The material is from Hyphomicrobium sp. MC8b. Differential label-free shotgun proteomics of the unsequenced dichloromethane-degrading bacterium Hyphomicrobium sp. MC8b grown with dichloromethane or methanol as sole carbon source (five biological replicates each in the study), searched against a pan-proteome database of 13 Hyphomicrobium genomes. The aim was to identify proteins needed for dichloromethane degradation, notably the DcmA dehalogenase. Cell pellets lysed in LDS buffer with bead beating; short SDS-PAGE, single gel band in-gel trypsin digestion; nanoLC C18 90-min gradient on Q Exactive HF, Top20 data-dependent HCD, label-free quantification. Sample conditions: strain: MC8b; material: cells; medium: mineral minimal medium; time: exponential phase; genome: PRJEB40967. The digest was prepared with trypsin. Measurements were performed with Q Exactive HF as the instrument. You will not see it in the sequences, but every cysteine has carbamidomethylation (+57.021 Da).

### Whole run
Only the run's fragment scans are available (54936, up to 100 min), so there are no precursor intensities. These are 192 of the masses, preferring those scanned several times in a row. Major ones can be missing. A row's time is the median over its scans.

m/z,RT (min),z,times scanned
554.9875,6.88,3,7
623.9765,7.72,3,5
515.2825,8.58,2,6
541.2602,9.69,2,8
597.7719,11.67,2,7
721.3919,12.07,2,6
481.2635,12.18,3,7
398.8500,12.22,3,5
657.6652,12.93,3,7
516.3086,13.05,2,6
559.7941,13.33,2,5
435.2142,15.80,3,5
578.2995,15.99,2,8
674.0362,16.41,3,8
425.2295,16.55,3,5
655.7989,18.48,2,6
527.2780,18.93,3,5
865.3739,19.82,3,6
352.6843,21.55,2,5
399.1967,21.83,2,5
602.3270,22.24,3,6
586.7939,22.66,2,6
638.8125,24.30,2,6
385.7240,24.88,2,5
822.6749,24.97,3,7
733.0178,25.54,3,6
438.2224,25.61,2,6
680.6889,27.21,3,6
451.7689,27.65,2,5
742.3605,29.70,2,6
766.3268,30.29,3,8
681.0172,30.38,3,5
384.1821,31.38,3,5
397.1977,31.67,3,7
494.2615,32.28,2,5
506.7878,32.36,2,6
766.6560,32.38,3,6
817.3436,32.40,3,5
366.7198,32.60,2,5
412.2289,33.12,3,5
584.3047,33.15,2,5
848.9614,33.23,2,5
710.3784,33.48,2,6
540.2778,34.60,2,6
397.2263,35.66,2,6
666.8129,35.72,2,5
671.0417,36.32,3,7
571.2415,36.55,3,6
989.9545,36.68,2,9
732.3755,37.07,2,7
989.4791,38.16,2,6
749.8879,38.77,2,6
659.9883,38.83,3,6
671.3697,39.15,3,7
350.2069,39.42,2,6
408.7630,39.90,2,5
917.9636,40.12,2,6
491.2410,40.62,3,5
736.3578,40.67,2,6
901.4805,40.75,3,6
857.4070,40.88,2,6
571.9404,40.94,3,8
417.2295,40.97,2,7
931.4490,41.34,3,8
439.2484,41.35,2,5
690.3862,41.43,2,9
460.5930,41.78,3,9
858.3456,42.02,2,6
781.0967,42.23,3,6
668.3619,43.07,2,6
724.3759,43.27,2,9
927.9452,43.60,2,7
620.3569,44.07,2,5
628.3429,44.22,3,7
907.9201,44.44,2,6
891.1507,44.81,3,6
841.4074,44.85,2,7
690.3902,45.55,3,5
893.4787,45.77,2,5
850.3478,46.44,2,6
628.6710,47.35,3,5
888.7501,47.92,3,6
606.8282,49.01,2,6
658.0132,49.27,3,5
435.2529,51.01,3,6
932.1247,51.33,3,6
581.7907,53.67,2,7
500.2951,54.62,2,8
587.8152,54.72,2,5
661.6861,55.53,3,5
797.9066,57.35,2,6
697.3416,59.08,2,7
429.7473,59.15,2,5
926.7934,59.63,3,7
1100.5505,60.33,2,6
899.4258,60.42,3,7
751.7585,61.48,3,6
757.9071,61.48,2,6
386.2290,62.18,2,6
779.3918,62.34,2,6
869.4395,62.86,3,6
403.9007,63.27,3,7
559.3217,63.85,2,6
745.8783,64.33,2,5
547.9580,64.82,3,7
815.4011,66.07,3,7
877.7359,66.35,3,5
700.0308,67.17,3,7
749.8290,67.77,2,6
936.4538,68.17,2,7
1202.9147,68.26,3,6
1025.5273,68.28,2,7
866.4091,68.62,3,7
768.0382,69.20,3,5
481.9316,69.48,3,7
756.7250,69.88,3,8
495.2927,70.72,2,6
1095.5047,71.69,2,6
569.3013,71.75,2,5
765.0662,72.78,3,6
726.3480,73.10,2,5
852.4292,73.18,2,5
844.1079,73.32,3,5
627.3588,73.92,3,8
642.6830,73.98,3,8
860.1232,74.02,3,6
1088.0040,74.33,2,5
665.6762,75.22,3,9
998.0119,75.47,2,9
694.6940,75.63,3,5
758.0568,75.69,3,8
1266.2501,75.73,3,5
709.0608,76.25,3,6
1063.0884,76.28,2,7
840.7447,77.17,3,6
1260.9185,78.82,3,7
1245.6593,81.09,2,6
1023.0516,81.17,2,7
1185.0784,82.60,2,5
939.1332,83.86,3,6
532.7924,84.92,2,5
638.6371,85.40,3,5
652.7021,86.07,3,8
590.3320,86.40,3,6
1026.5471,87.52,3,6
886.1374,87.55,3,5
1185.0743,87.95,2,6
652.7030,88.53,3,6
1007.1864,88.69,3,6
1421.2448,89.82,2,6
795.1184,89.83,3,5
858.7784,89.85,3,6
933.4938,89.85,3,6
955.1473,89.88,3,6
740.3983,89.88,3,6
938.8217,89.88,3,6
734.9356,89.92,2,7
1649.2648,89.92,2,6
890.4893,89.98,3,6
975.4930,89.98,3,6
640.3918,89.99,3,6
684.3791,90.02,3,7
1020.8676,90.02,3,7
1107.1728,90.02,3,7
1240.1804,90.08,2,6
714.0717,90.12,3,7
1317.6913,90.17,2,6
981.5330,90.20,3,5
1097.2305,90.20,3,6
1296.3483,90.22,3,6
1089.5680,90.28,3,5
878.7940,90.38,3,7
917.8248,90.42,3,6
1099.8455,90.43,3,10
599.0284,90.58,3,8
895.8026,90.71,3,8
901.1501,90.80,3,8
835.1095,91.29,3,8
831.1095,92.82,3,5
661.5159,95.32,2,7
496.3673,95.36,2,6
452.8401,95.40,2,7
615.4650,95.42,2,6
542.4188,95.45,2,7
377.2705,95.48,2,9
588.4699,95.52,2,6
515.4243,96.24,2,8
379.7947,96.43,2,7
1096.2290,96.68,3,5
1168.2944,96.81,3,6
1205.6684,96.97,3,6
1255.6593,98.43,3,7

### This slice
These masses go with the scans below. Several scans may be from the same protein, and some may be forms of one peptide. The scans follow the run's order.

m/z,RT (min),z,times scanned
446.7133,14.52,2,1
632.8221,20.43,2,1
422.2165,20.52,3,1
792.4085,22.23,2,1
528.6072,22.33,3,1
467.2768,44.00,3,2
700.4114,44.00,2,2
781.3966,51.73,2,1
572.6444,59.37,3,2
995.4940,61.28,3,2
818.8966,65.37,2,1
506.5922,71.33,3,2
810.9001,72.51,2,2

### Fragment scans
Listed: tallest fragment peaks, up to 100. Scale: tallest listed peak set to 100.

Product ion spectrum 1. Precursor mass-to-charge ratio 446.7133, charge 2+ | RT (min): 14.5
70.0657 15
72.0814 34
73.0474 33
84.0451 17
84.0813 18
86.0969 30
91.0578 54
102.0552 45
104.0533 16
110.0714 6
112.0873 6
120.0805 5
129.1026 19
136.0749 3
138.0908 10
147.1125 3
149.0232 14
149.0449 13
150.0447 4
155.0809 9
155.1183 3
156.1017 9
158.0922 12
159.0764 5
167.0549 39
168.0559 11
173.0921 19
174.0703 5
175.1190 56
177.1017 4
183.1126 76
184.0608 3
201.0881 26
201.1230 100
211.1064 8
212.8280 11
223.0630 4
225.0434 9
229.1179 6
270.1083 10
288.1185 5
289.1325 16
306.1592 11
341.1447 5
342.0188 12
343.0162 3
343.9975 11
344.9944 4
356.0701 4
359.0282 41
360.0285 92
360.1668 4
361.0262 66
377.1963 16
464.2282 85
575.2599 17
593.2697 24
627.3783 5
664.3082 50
Peptide: EVAESAMR - 98%
Source protein: Protein HflK (HYPDE_23878, N0B7F1, Hyphomicrobium denitrificans)
Assignments: {"imm(V)": 72.0814, "imm(E-H2O)": 84.0451, "a1": 102.0552, "imm(M)": 104.0533, "imm(R-NH3)": 112.0873, "y1-NH3": 158.0922, "int(SA)": 159.0764, "int(AE-CO)": 173.0921, "y1": 175.1190, "int(AE)": 201.0881, "a2": 201.1230, "b2-H2O": 211.1064, "b2": 229.1179, "int(AES-H2O)": 270.1083, "int(AES)": 288.1185, "y2-NH3": 289.1325, "y2": 306.1592, "y3-NH3": 360.1668, "y3": 377.1963, "y4": 464.2282, "y5-H2O": 575.2599, "y5": 593.2697, "y6": 664.3082}

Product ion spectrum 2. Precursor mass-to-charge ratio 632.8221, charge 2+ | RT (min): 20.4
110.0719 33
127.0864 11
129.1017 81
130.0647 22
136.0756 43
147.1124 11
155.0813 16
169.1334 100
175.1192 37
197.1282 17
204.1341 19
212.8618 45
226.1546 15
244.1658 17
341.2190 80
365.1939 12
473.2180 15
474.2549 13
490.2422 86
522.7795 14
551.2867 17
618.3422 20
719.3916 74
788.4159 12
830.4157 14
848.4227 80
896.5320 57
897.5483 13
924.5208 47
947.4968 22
Peptide: YGPVETKPMSR - 99%
Source protein: Dihydrolipoamide acetyltransferase component of pyruvate dehydrogenase complex (SAMN04488557_0382, A0A1I7MUY8, Hyphomicrobium facile)
Assignments: {"int(GP-CO)": 127.0864, "imm(Y)": 136.0756, "int(GP)": 155.0813, "int(PV-CO)": 169.1334, "y1": 175.1192, "int(PV)": 197.1282, "int(KP)": 226.1546, "y4-NH3": 473.2180, "y8 2+": 474.2549, "y4": 490.2422, "y9 2+": 522.7795, "y10 2+": 551.2867, "y5": 618.3422, "y6": 719.3916, "y7-H2O": 830.4157, "y7": 848.4227, "y8": 947.4968}

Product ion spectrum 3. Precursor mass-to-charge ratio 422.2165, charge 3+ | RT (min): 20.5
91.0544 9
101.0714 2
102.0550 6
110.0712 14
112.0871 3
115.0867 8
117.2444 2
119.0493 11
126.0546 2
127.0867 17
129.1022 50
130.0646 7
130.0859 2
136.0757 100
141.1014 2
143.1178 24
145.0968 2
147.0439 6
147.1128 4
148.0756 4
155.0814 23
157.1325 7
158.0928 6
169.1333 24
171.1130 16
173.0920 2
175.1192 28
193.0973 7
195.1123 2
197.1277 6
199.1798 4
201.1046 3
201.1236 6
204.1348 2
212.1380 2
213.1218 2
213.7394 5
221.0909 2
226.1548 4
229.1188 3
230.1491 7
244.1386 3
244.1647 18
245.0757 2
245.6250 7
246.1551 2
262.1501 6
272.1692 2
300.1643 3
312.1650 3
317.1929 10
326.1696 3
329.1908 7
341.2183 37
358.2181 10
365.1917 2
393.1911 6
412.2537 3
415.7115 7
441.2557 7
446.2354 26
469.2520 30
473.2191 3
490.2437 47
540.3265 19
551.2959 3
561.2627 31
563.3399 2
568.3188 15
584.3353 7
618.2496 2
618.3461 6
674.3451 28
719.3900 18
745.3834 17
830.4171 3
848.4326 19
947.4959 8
The same neutral mass as scan 2, at another charge and at about the same time. Recurring here: scan 2's y1, y4, y5, y6, y7, y8 and y10 2+.
Peptide: YGPVETKPMSR - 99%
Source protein: Dihydrolipoamide acetyltransferase component of pyruvate dehydrogenase complex (SAMN04488557_0382, A0A1I7MUY8, Hyphomicrobium facile)
Assignments: {"imm(E)": 102.0550, "imm(R-NH3)": 112.0871, "imm(Y)": 136.0757, "y1-NH3": 158.0928, "y1": 175.1192, "a2": 193.0973, "b2": 221.0909, "y2-H2O": 244.1386, "y4 2+": 245.6250, "y2": 262.1501, "int(PVE)": 326.1696, "y3": 393.1911, "y7-H2O 2+": 415.7115, "y4-NH3": 473.2191, "y4": 490.2437, "y10 2+": 551.2959, "y5": 618.3461, "y6": 719.3900, "y7-H2O": 830.4171, "y7": 848.4326, "y8": 947.4959}
Apparently also in the isolation window: RSPQVITAAPPK [z=3] - y1 147.1128, y2 244.1647, y3 341.2183, y4 412.2537, b4 469.2520, b5 568.3188, y6 584.3353

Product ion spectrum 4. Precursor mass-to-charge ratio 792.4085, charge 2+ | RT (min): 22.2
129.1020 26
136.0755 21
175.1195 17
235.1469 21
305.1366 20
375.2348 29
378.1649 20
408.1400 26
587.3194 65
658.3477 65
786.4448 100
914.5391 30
Peptide: VYDEYKKAPDVTR - 99%
Source protein: Protein HflK (HYPDE_23878, N0B7F1, Hyphomicrobium denitrificans)
Assignments: {"imm(Y)": 136.0755, "y1": 175.1195, "a2": 235.1469, "y3": 375.2348, "b3": 378.1649, "int(YDE)": 408.1400, "y5": 587.3194, "y6": 658.3477, "y7": 786.4448, "y8": 914.5391}

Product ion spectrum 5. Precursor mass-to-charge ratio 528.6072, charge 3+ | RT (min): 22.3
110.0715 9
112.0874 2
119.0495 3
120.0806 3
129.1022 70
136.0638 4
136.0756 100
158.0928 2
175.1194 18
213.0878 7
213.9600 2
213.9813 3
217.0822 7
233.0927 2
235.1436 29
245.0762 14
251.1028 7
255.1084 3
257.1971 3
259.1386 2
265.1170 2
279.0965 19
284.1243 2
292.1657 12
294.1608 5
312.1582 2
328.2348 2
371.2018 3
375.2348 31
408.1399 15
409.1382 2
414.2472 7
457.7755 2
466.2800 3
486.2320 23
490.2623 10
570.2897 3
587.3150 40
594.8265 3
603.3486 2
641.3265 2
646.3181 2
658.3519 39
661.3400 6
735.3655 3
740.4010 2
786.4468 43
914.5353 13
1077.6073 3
Same neutral mass as scan 4, in a different charge state and at about the same time. The peaks in common include that scan's y1, y3, y5, y6, y7 and y8.
Peptide: VYDEYKKAPDVTR - 99%
Source protein: Protein HflK (HYPDE_23878, N0B7F1, Hyphomicrobium denitrificans)
Assignments: {"imm(R-NH3)": 112.0874, "imm(Y)": 136.0756, "y1-NH3": 158.0928, "y1": 175.1194, "int(PD)": 213.0878, "int(DE-CO)": 217.0822, "a2": 235.1436, "int(DE)": 245.0762, "int(YD-CO)": 251.1028, "int(KK)": 257.1971, "y2-NH3": 259.1386, "int(YD)": 279.0965, "int(APD)": 284.1243, "int(YK)": 292.1657, "y5 2+": 294.1608, "int(PDV)": 312.1582, "int(KKA)": 328.2348, "y3": 375.2348, "int(YDE)": 408.1399, "y8 2+": 457.7755, "y4": 490.2623, "y5-NH3": 570.2897, "y5": 587.3150, "y10-H2O 2+": 594.8265, "y6-NH3": 641.3265, "b11-NH3 2+": 646.3181, "y6": 658.3519, "y11 2+": 661.3400, "y7": 786.4468, "y8": 914.5353, "y9": 1077.6073}

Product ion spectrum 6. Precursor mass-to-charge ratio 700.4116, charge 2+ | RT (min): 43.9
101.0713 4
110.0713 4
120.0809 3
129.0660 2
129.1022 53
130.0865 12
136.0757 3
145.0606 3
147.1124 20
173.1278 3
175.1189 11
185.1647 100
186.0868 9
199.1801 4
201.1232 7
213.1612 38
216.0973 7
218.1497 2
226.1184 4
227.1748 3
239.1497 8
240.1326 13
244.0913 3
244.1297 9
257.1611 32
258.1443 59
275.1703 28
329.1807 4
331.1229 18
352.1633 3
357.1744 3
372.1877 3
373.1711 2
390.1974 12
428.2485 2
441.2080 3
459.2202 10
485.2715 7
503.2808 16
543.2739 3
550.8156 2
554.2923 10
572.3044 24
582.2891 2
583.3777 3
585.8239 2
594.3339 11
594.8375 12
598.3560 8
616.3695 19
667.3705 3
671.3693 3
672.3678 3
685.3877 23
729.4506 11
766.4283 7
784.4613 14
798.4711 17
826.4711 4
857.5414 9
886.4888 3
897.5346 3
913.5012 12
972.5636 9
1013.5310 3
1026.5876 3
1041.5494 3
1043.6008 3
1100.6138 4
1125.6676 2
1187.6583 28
Peptide: VLSGADKIILDQK - 99%
Source protein: a variant or close relative of Protein HflK (HYPDE_23878, N0B7F1, Hyphomicrobium denitrificans)
Assignments: {"imm(Q)": 101.0713, "int(GA)": 129.0660, "y1-H2O": 129.1022, "y1-NH3": 130.0865, "int(SG)": 145.0606, "y1": 147.1124, "int(LS-CO)": 173.1278, "a2": 185.1647, "int(II-CO)": 199.1801, "int(LS)": 201.1232, "b2": 213.1612, "int(SGA)": 216.0973, "int(II)": 227.1748, "int(DQ)": 244.0913, "int(DK)": 244.1297, "y2-H2O": 257.1611, "y2-NH3": 258.1443, "y2": 275.1703, "int(LSGA)": 329.1807, "int(SGAD)": 331.1229, "int(LDQ)": 357.1744, "y3-H2O": 372.1877, "y3-NH3": 373.1711, "y3": 390.1974, "b5": 428.2485, "y4-H2O": 485.2715, "y4": 503.2808, "b6": 543.2739, "y10 2+": 550.8156, "y11-NH3 2+": 585.8239, "y11 2+": 594.3339, "y11 2+ isotope": 594.8375, "y5-H2O": 598.3560, "y5": 616.3695, "b7": 671.3693, "y6": 729.4506, "b8": 784.4613, "y7": 857.5414, "b9": 897.5346, "y8": 972.5636, "y9-NH3": 1026.5876, "y9": 1043.6008, "y10": 1100.6138, "y11": 1187.6583}

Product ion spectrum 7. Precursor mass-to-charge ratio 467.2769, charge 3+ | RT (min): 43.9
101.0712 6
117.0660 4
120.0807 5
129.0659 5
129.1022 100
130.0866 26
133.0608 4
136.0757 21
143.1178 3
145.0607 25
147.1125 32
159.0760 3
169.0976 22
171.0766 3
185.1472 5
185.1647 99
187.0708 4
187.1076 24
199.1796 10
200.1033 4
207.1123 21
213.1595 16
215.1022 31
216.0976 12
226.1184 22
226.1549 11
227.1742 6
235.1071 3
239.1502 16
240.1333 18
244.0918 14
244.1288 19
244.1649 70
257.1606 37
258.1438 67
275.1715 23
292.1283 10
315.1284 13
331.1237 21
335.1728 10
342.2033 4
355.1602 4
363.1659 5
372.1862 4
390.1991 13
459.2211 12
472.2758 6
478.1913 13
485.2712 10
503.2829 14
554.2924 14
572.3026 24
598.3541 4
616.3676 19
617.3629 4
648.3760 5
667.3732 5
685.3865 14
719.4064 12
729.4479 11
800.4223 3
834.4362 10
The same neutral mass as scan 6, in a different charge state and at about the same time. The peaks in common include that scan's b2, y1, y2, y3, y4, y5 and y6.
Peptide: VLSGADKIILDQK - 99%
Source protein: a variant or close relative of Protein HflK (HYPDE_23878, N0B7F1, Hyphomicrobium denitrificans)
Assignments: {"imm(Q)": 101.0712, "y1-H2O": 129.1022, "y1-NH3": 130.0866, "y1": 147.1125, "a2": 185.1647, "b2": 213.1595, "int(SGA)": 216.0976, "int(GAD)": 244.0918, "y2-H2O": 257.1606, "y2-NH3": 258.1438, "y2": 275.1715, "int(SGAD)": 331.1237, "int(ILD)": 342.2033, "y3-H2O": 372.1862, "y3": 390.1991, "y4-H2O": 485.2712, "y4": 503.2829, "y5-H2O": 598.3541, "y5": 616.3676, "y6": 729.4479}

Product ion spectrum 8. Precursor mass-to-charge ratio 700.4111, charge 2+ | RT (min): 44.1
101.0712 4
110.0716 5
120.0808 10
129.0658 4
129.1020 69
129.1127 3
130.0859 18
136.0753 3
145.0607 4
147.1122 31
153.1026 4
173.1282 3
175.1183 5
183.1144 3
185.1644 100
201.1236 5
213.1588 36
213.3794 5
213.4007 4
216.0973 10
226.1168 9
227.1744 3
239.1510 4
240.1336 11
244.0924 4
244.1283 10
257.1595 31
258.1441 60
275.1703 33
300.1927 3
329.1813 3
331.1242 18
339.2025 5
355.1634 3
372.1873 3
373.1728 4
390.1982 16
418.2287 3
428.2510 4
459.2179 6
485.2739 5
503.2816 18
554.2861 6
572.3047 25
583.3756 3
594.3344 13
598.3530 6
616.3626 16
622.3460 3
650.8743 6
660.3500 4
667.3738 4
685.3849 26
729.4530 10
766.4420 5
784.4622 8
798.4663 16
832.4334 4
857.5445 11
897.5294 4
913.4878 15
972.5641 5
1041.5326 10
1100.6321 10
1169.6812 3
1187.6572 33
Same precursor as scan 6 and at about the same time. The peaks in common include that scan's y4, y5, y6, y7, y8, y10, y11 and y11 2+.
Peptide: VLSGADKIILDQK - 99%
Source protein: a variant or close relative of Protein HflK (HYPDE_23878, N0B7F1, Hyphomicrobium denitrificans)
Assignments: {"imm(Q)": 101.0712, "int(GA)": 129.0658, "y1-H2O": 129.1020, "y1-NH3": 130.0859, "int(SG)": 145.0607, "y1": 147.1122, "int(LS-CO)": 173.1282, "int(LS-H2O)": 183.1144, "a2": 185.1644, "int(LS)": 201.1236, "b2": 213.1588, "int(SGA)": 216.0973, "int(II)": 227.1744, "int(DQ)": 244.0924, "int(DK)": 244.1283, "y2-H2O": 257.1595, "y2-NH3": 258.1441, "y2": 275.1703, "b3": 300.1927, "int(LSGA)": 329.1813, "int(SGAD)": 331.1242, "b4-H2O": 339.2025, "y3-H2O": 372.1873, "y3-NH3": 373.1728, "y3": 390.1982, "b5": 428.2510, "y4-H2O": 485.2739, "y4": 503.2816, "y11 2+": 594.3344, "y5-H2O": 598.3530, "y5": 616.3626, "y12 2+": 650.8743, "y6": 729.4530, "b8-H2O": 766.4420, "b8": 784.4622, "y7": 857.5445, "b9": 897.5294, "y8": 972.5641, "y10": 1100.6321, "y11": 1187.6572}

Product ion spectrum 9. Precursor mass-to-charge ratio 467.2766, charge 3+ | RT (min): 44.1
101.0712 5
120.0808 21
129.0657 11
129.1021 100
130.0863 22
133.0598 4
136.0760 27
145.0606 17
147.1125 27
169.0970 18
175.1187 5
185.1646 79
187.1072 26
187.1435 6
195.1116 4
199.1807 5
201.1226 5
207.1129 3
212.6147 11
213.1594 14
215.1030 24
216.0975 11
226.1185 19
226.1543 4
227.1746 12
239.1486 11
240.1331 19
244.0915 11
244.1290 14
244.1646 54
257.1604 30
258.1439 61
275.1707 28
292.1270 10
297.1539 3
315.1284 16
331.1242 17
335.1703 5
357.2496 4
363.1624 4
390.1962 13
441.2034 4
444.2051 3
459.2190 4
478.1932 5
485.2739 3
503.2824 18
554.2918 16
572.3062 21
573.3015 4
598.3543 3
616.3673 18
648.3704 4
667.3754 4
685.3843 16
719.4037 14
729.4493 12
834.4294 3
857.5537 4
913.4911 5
The same neutral mass as scan 8, in a different charge state and at about the same time. Recurring here: scan 8's b2, y1, y2, y3, y4, y5 and y6.
Peptide: VLSGADKIILDQK - 99%
Source protein: a variant or close relative of Protein HflK (HYPDE_23878, N0B7F1, Hyphomicrobium denitrificans)
Assignments: {"imm(Q)": 101.0712, "y1-H2O": 129.1021, "y1-NH3": 130.0863, "y1": 147.1125, "a2": 185.1646, "b2": 213.1594, "int(SGA)": 216.0975, "int(GAD)": 244.0915, "y2-H2O": 257.1604, "y2-NH3": 258.1439, "y2": 275.1707, "int(SGAD)": 331.1242, "y3": 390.1962, "y4-H2O": 485.2739, "y4": 503.2824, "y5-H2O": 598.3543, "y5": 616.3673, "y6": 729.4493}

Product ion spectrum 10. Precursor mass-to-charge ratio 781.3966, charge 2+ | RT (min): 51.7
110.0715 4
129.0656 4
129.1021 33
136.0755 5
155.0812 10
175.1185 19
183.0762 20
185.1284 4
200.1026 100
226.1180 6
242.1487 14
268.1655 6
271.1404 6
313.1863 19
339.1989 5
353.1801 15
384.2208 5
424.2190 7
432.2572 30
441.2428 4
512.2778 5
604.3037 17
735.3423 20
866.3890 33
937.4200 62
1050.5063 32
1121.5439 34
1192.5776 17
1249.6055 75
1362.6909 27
Peptide: AQIGAALAMMGDKER - 99%
Assignments: {"int(GA)": 129.0656, "y1": 175.1185, "b2-NH3": 183.0762, "int(AL)": 185.1284, "b2": 200.1026, "int(QI)": 242.1487, "b3": 313.1863, "b4-NH3": 353.1801, "b5-NH3": 424.2190, "y3": 432.2572, "b5": 441.2428, "b6": 512.2778, "y5": 604.3037, "y6": 735.3423, "y7": 866.3890, "y8": 937.4200, "y9": 1050.5063, "y10": 1121.5439, "y11": 1192.5776, "y12": 1249.6055, "y13": 1362.6909}

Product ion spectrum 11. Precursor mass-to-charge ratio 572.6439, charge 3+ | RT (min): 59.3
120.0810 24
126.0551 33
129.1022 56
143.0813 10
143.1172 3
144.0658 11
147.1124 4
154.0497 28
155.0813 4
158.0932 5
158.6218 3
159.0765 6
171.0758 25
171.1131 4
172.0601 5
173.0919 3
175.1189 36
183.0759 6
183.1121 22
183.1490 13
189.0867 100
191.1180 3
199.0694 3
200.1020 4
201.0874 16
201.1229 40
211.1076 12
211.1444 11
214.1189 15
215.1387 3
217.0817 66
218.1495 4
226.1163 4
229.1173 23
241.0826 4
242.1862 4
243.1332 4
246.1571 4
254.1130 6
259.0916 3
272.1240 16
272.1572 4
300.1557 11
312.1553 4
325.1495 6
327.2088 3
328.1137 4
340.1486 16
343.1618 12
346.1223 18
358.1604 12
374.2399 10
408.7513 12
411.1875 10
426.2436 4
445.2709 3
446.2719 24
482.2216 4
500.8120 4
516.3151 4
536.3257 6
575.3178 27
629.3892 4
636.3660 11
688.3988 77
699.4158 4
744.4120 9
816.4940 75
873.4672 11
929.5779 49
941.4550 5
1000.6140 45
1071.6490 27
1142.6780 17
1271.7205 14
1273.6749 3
Peptide: SEEVEAAALKLDSVVR - 99%
Assignments: {"int(AA)": 143.0813, "y1-NH3": 158.0932, "int(EA-CO)": 173.0919, "y1": 175.1189, "int(EA-H2O)": 183.0759, "a2": 189.0867, "b2-H2O": 199.0694, "int(EA)": 201.0874, "int(EV-CO)": 201.1229, "int(EV-H2O)": 211.1076, "int(AAA)": 214.1189, "b2": 217.0817, "int(EV)": 229.1173, "int(EE-H2O)": 241.0826, "int(LK)": 242.1862, "int(EAA-H2O)": 254.1130, "int(EE)": 259.0916, "int(EAA)": 272.1240, "int(VEA)": 300.1557, "b3-H2O": 328.1137, "int(EEV-H2O)": 340.1486, "int(EAAA)": 343.1618, "b3": 346.1223, "int(EEV)": 358.1604, "y7 2+": 408.7513, "y9 2+": 500.8120, "y10 2+": 536.3257, "y5": 575.3178, "y12 2+": 636.3660, "y6": 688.3988, "y7": 816.4940, "y8": 929.5779, "y9": 1000.6140, "y10": 1071.6490, "y11": 1142.6780, "y12": 1271.7205}

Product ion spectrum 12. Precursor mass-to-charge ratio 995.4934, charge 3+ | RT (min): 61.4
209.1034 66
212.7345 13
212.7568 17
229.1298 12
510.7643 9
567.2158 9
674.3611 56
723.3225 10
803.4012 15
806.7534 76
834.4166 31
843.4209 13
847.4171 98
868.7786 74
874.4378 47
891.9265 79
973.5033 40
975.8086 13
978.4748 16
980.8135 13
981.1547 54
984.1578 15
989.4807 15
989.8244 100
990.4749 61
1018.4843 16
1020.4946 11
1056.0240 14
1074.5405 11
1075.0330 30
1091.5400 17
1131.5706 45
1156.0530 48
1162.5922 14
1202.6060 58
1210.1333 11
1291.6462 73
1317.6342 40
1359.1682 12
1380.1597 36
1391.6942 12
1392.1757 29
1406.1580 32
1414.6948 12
Peptide: AHGEADRIVAAAEGYRDQTVAEATGQAAR - 90%
Source protein: Protein HflK (HYPDE_23878, N0B7F1, Hyphomicrobium denitrificans)
Assignments: {"b2": 209.1034, "y2-NH3": 229.1298, "b10 2+": 510.7643, "y7": 674.3611, "y8": 803.4012, "b16 2+": 834.4166, "y16 2+": 847.4171, "y9": 874.4378, "b17 2+": 891.9265, "y10": 973.5033, "p-H2O 3+": 989.4807, "p-NH3 3+": 989.8244, "y20 2+": 1018.4843, "b20 2+": 1056.0240, "y11": 1074.5405, "b11": 1091.5400, "b22 2+": 1156.0530, "b12": 1162.5922, "y12": 1202.6060, "b13": 1291.6462, "y13": 1317.6342, "y27-NH3 2+": 1380.1597}

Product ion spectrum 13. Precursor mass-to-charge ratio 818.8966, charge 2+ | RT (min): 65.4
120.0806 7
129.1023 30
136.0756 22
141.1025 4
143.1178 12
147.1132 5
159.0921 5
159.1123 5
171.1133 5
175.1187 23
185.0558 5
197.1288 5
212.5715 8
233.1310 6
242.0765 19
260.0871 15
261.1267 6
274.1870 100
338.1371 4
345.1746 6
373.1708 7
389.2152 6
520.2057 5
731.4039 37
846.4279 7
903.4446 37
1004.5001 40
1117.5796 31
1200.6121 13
Peptide: DSGLM(ox)LTGDGSVVDVR - 99%
Source protein: Protein HflK (HYPDE_23878, N0B7F1, Hyphomicrobium denitrificans)
Assignments: {"int(GL-CO)": 143.1178, "int(GL)": 171.1133, "y1": 175.1187, "b2-H2O": 185.0558, "int(LM(ox)-CO)": 233.1310, "b3-H2O": 242.0765, "b3": 260.0871, "int(LM(ox))": 261.1267, "y2": 274.1870, "a4": 345.1746, "b4": 373.1708, "y3": 389.2152, "b5": 520.2057, "y7": 731.4039, "y8": 846.4279, "y9": 903.4446, "y10": 1004.5001, "y11": 1117.5796, "y12-CH4SO": 1200.6121}

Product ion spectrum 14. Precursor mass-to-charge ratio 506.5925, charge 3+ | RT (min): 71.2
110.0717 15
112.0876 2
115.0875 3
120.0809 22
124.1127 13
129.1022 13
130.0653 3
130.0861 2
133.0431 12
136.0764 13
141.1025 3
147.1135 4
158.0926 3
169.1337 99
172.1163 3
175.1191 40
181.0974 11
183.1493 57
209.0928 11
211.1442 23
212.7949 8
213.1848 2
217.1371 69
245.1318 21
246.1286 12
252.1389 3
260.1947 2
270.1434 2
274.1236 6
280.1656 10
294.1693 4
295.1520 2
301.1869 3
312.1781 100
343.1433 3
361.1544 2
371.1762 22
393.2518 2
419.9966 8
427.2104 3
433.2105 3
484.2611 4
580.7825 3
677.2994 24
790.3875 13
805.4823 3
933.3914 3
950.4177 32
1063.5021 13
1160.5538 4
Peptide: LMLPLCLSYDHR - 99%
Source protein: Dihydrolipoamide acetyltransferase component of pyruvate dehydrogenase complex (SAMN04488557_0382, A0A1I7MUY8, Hyphomicrobium facile)
Assignments: {"imm(H)": 110.0717, "imm(R-NH3)": 112.0876, "imm(C(cam))": 133.0431, "imm(Y)": 136.0764, "y1-NH3": 158.0926, "y1": 175.1191, "int(LP-CO)": 183.1493, "int(LP)": 211.1442, "a2": 217.1371, "b2": 245.1318, "int(LC-CO)": 246.1286, "int(LC)": 274.1236, "y2-H2O": 294.1693, "y2-NH3": 295.1520, "y2": 312.1781, "int(CLS-H2O)": 343.1433, "int(CLS)": 361.1544, "int(PLC)": 371.1762, "y3": 427.2104, "int(LPLC)": 484.2611, "y9 2+": 580.7825, "y5": 677.2994, "y6": 790.3875, "y7-NH3": 933.3914, "y7": 950.4177, "y8": 1063.5021, "y9": 1160.5538}

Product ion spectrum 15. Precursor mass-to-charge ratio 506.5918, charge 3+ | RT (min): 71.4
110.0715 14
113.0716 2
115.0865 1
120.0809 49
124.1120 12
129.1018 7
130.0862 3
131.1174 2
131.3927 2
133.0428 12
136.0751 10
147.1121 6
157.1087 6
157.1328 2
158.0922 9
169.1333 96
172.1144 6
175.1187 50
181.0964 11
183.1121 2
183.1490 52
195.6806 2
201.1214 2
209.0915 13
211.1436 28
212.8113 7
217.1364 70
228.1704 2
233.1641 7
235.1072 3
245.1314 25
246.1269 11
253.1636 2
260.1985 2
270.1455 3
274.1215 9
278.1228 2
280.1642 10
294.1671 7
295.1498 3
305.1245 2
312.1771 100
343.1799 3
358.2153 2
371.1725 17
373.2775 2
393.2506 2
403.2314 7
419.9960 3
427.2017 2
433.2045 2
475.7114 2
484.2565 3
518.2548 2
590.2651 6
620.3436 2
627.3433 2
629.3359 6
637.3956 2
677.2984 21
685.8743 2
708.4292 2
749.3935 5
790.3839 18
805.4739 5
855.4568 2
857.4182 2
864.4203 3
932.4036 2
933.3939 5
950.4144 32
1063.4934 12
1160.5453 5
Same precursor as scan 14 and at about the same time. Shared peaks include scan 14's y1, y2, y3, y5, y6, y7, y8 and y9.
Peptide: LMLPLCLSYDHR - 99%
Source protein: Dihydrolipoamide acetyltransferase component of pyruvate dehydrogenase complex (SAMN04488557_0382, A0A1I7MUY8, Hyphomicrobium facile)
Assignments: {"imm(H)": 110.0715, "imm(C(cam))": 133.0428, "imm(Y)": 136.0751, "y1-H2O": 157.1087, "y1-NH3": 158.0922, "y1": 175.1187, "int(LS-H2O)": 183.1121, "int(LP-CO)": 183.1490, "int(LS)": 201.1214, "int(LP)": 211.1436, "a2": 217.1364, "b2": 245.1314, "int(LC-CO)": 246.1269, "int(LC)": 274.1215, "y2-H2O": 294.1671, "y2-NH3": 295.1498, "y2": 312.1771, "b3": 358.2153, "int(PLC)": 371.1725, "y3": 427.2017, "y7 2+": 475.7114, "int(LPLC)": 484.2565, "y4": 590.2651, "y5": 677.2984, "y6": 790.3839, "y7-H2O": 932.4036, "y7-NH3": 933.3939, "y7": 950.4144, "y8": 1063.4934, "y9": 1160.5453}

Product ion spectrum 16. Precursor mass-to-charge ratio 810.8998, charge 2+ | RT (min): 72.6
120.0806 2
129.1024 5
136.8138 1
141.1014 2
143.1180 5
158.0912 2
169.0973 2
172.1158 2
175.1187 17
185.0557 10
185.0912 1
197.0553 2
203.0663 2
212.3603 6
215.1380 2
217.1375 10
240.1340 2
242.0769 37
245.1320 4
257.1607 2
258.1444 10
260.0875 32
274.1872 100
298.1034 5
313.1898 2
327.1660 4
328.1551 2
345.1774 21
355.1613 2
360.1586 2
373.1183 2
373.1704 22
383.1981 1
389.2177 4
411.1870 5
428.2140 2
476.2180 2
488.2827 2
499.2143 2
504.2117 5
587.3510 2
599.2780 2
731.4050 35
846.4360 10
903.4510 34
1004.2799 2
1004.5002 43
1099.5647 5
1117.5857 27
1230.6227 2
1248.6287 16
Compared with scan 13, this peptide measures about 15.99 Da lighter. Recurring here: that scan's y1, y2, y3, y7, y8, y9, y10 and y11. Shifted by that mass: scan 13's b5 to 504.2117.
Peptide: DSGLMLTGDGSVVDVR - 99%
Source protein: Protein HflK (HYPDE_23878, N0B7F1, Hyphomicrobium denitrificans)
Assignments: {"y1-NH3": 158.0912, "y1": 175.1187, "b2-H2O": 185.0557, "b2": 203.0663, "int(LT)": 215.1380, "int(LM-CO)": 217.1375, "int(SGL-H2O)": 240.1340, "b3-H2O": 242.0769, "int(LM)": 245.1320, "y2-NH3": 257.1607, "int(SGL)": 258.1444, "b3": 260.0875, "y2": 274.1872, "a4": 345.1774, "b4-H2O": 355.1613, "b4": 373.1704, "y3": 389.2177, "a5": 476.2180, "y4": 488.2827, "b5": 504.2117, "y5": 587.3510, "y7": 731.4050, "y8": 846.4360, "y9": 903.4510, "y10": 1004.5002, "y11-H2O": 1099.5647, "y11": 1117.5857, "y12-H2O": 1230.6227, "y12": 1248.6287}

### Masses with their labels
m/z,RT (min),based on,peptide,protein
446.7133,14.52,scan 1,EVAESAMR,Protein HflK (N0B7F1)
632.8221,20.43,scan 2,YGPVETKPMSR,Dihydrolipoamide acetyltransferase component of pyruvate dehydrogenase complex (A0A1I7MUY8)
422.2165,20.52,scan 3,YGPVETKPMSR,Dihydrolipoamide acetyltransferase component of pyruvate dehydrogenase complex (A0A1I7MUY8)
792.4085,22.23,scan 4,VYDEYKKAPDVTR,Protein HflK (N0B7F1)
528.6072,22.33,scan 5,VYDEYKKAPDVTR,Protein HflK (N0B7F1)
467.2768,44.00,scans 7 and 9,VLSGADKIILDQK,a variant or close relative of Protein HflK (N0B7F1)
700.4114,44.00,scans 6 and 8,VLSGADKIILDQK,a variant or close relative of Protein HflK (N0B7F1)
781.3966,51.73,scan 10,AQIGAALAMMGDKER,-
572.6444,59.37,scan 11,SEEVEAAALKLDSVVR,-
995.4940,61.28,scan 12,AHGEADRIVAAAEGYRDQTVAEATGQAAR,Protein HflK (N0B7F1)
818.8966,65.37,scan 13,DSGLM(ox)LTGDGSVVDVR,Protein HflK (N0B7F1)
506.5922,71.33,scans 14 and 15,LMLPLCLSYDHR,Dihydrolipoamide acetyltransferase component of pyruvate dehydrogenase complex (A0A1I7MUY8)
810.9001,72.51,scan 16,DSGLMLTGDGSVVDVR,Protein HflK (N0B7F1)

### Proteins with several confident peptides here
- Scans 1, 4, 5, 6, 7, 8, 9, 12, 13 and 16: 5 peptides of Protein HflK (HYPDE_23878, N0B7F1, Hyphomicrobium denitrificans) or of its close relatives.
- Scans 2, 3, 14 and 15: 2 peptides of Dihydrolipoamide acetyltransferase component of pyruvate dehydrogenase complex (SAMN04488557_0382, A0A1I7MUY8, Hyphomicrobium facile). These scans cover residues 206-216 and 400-411 of its 437 residues.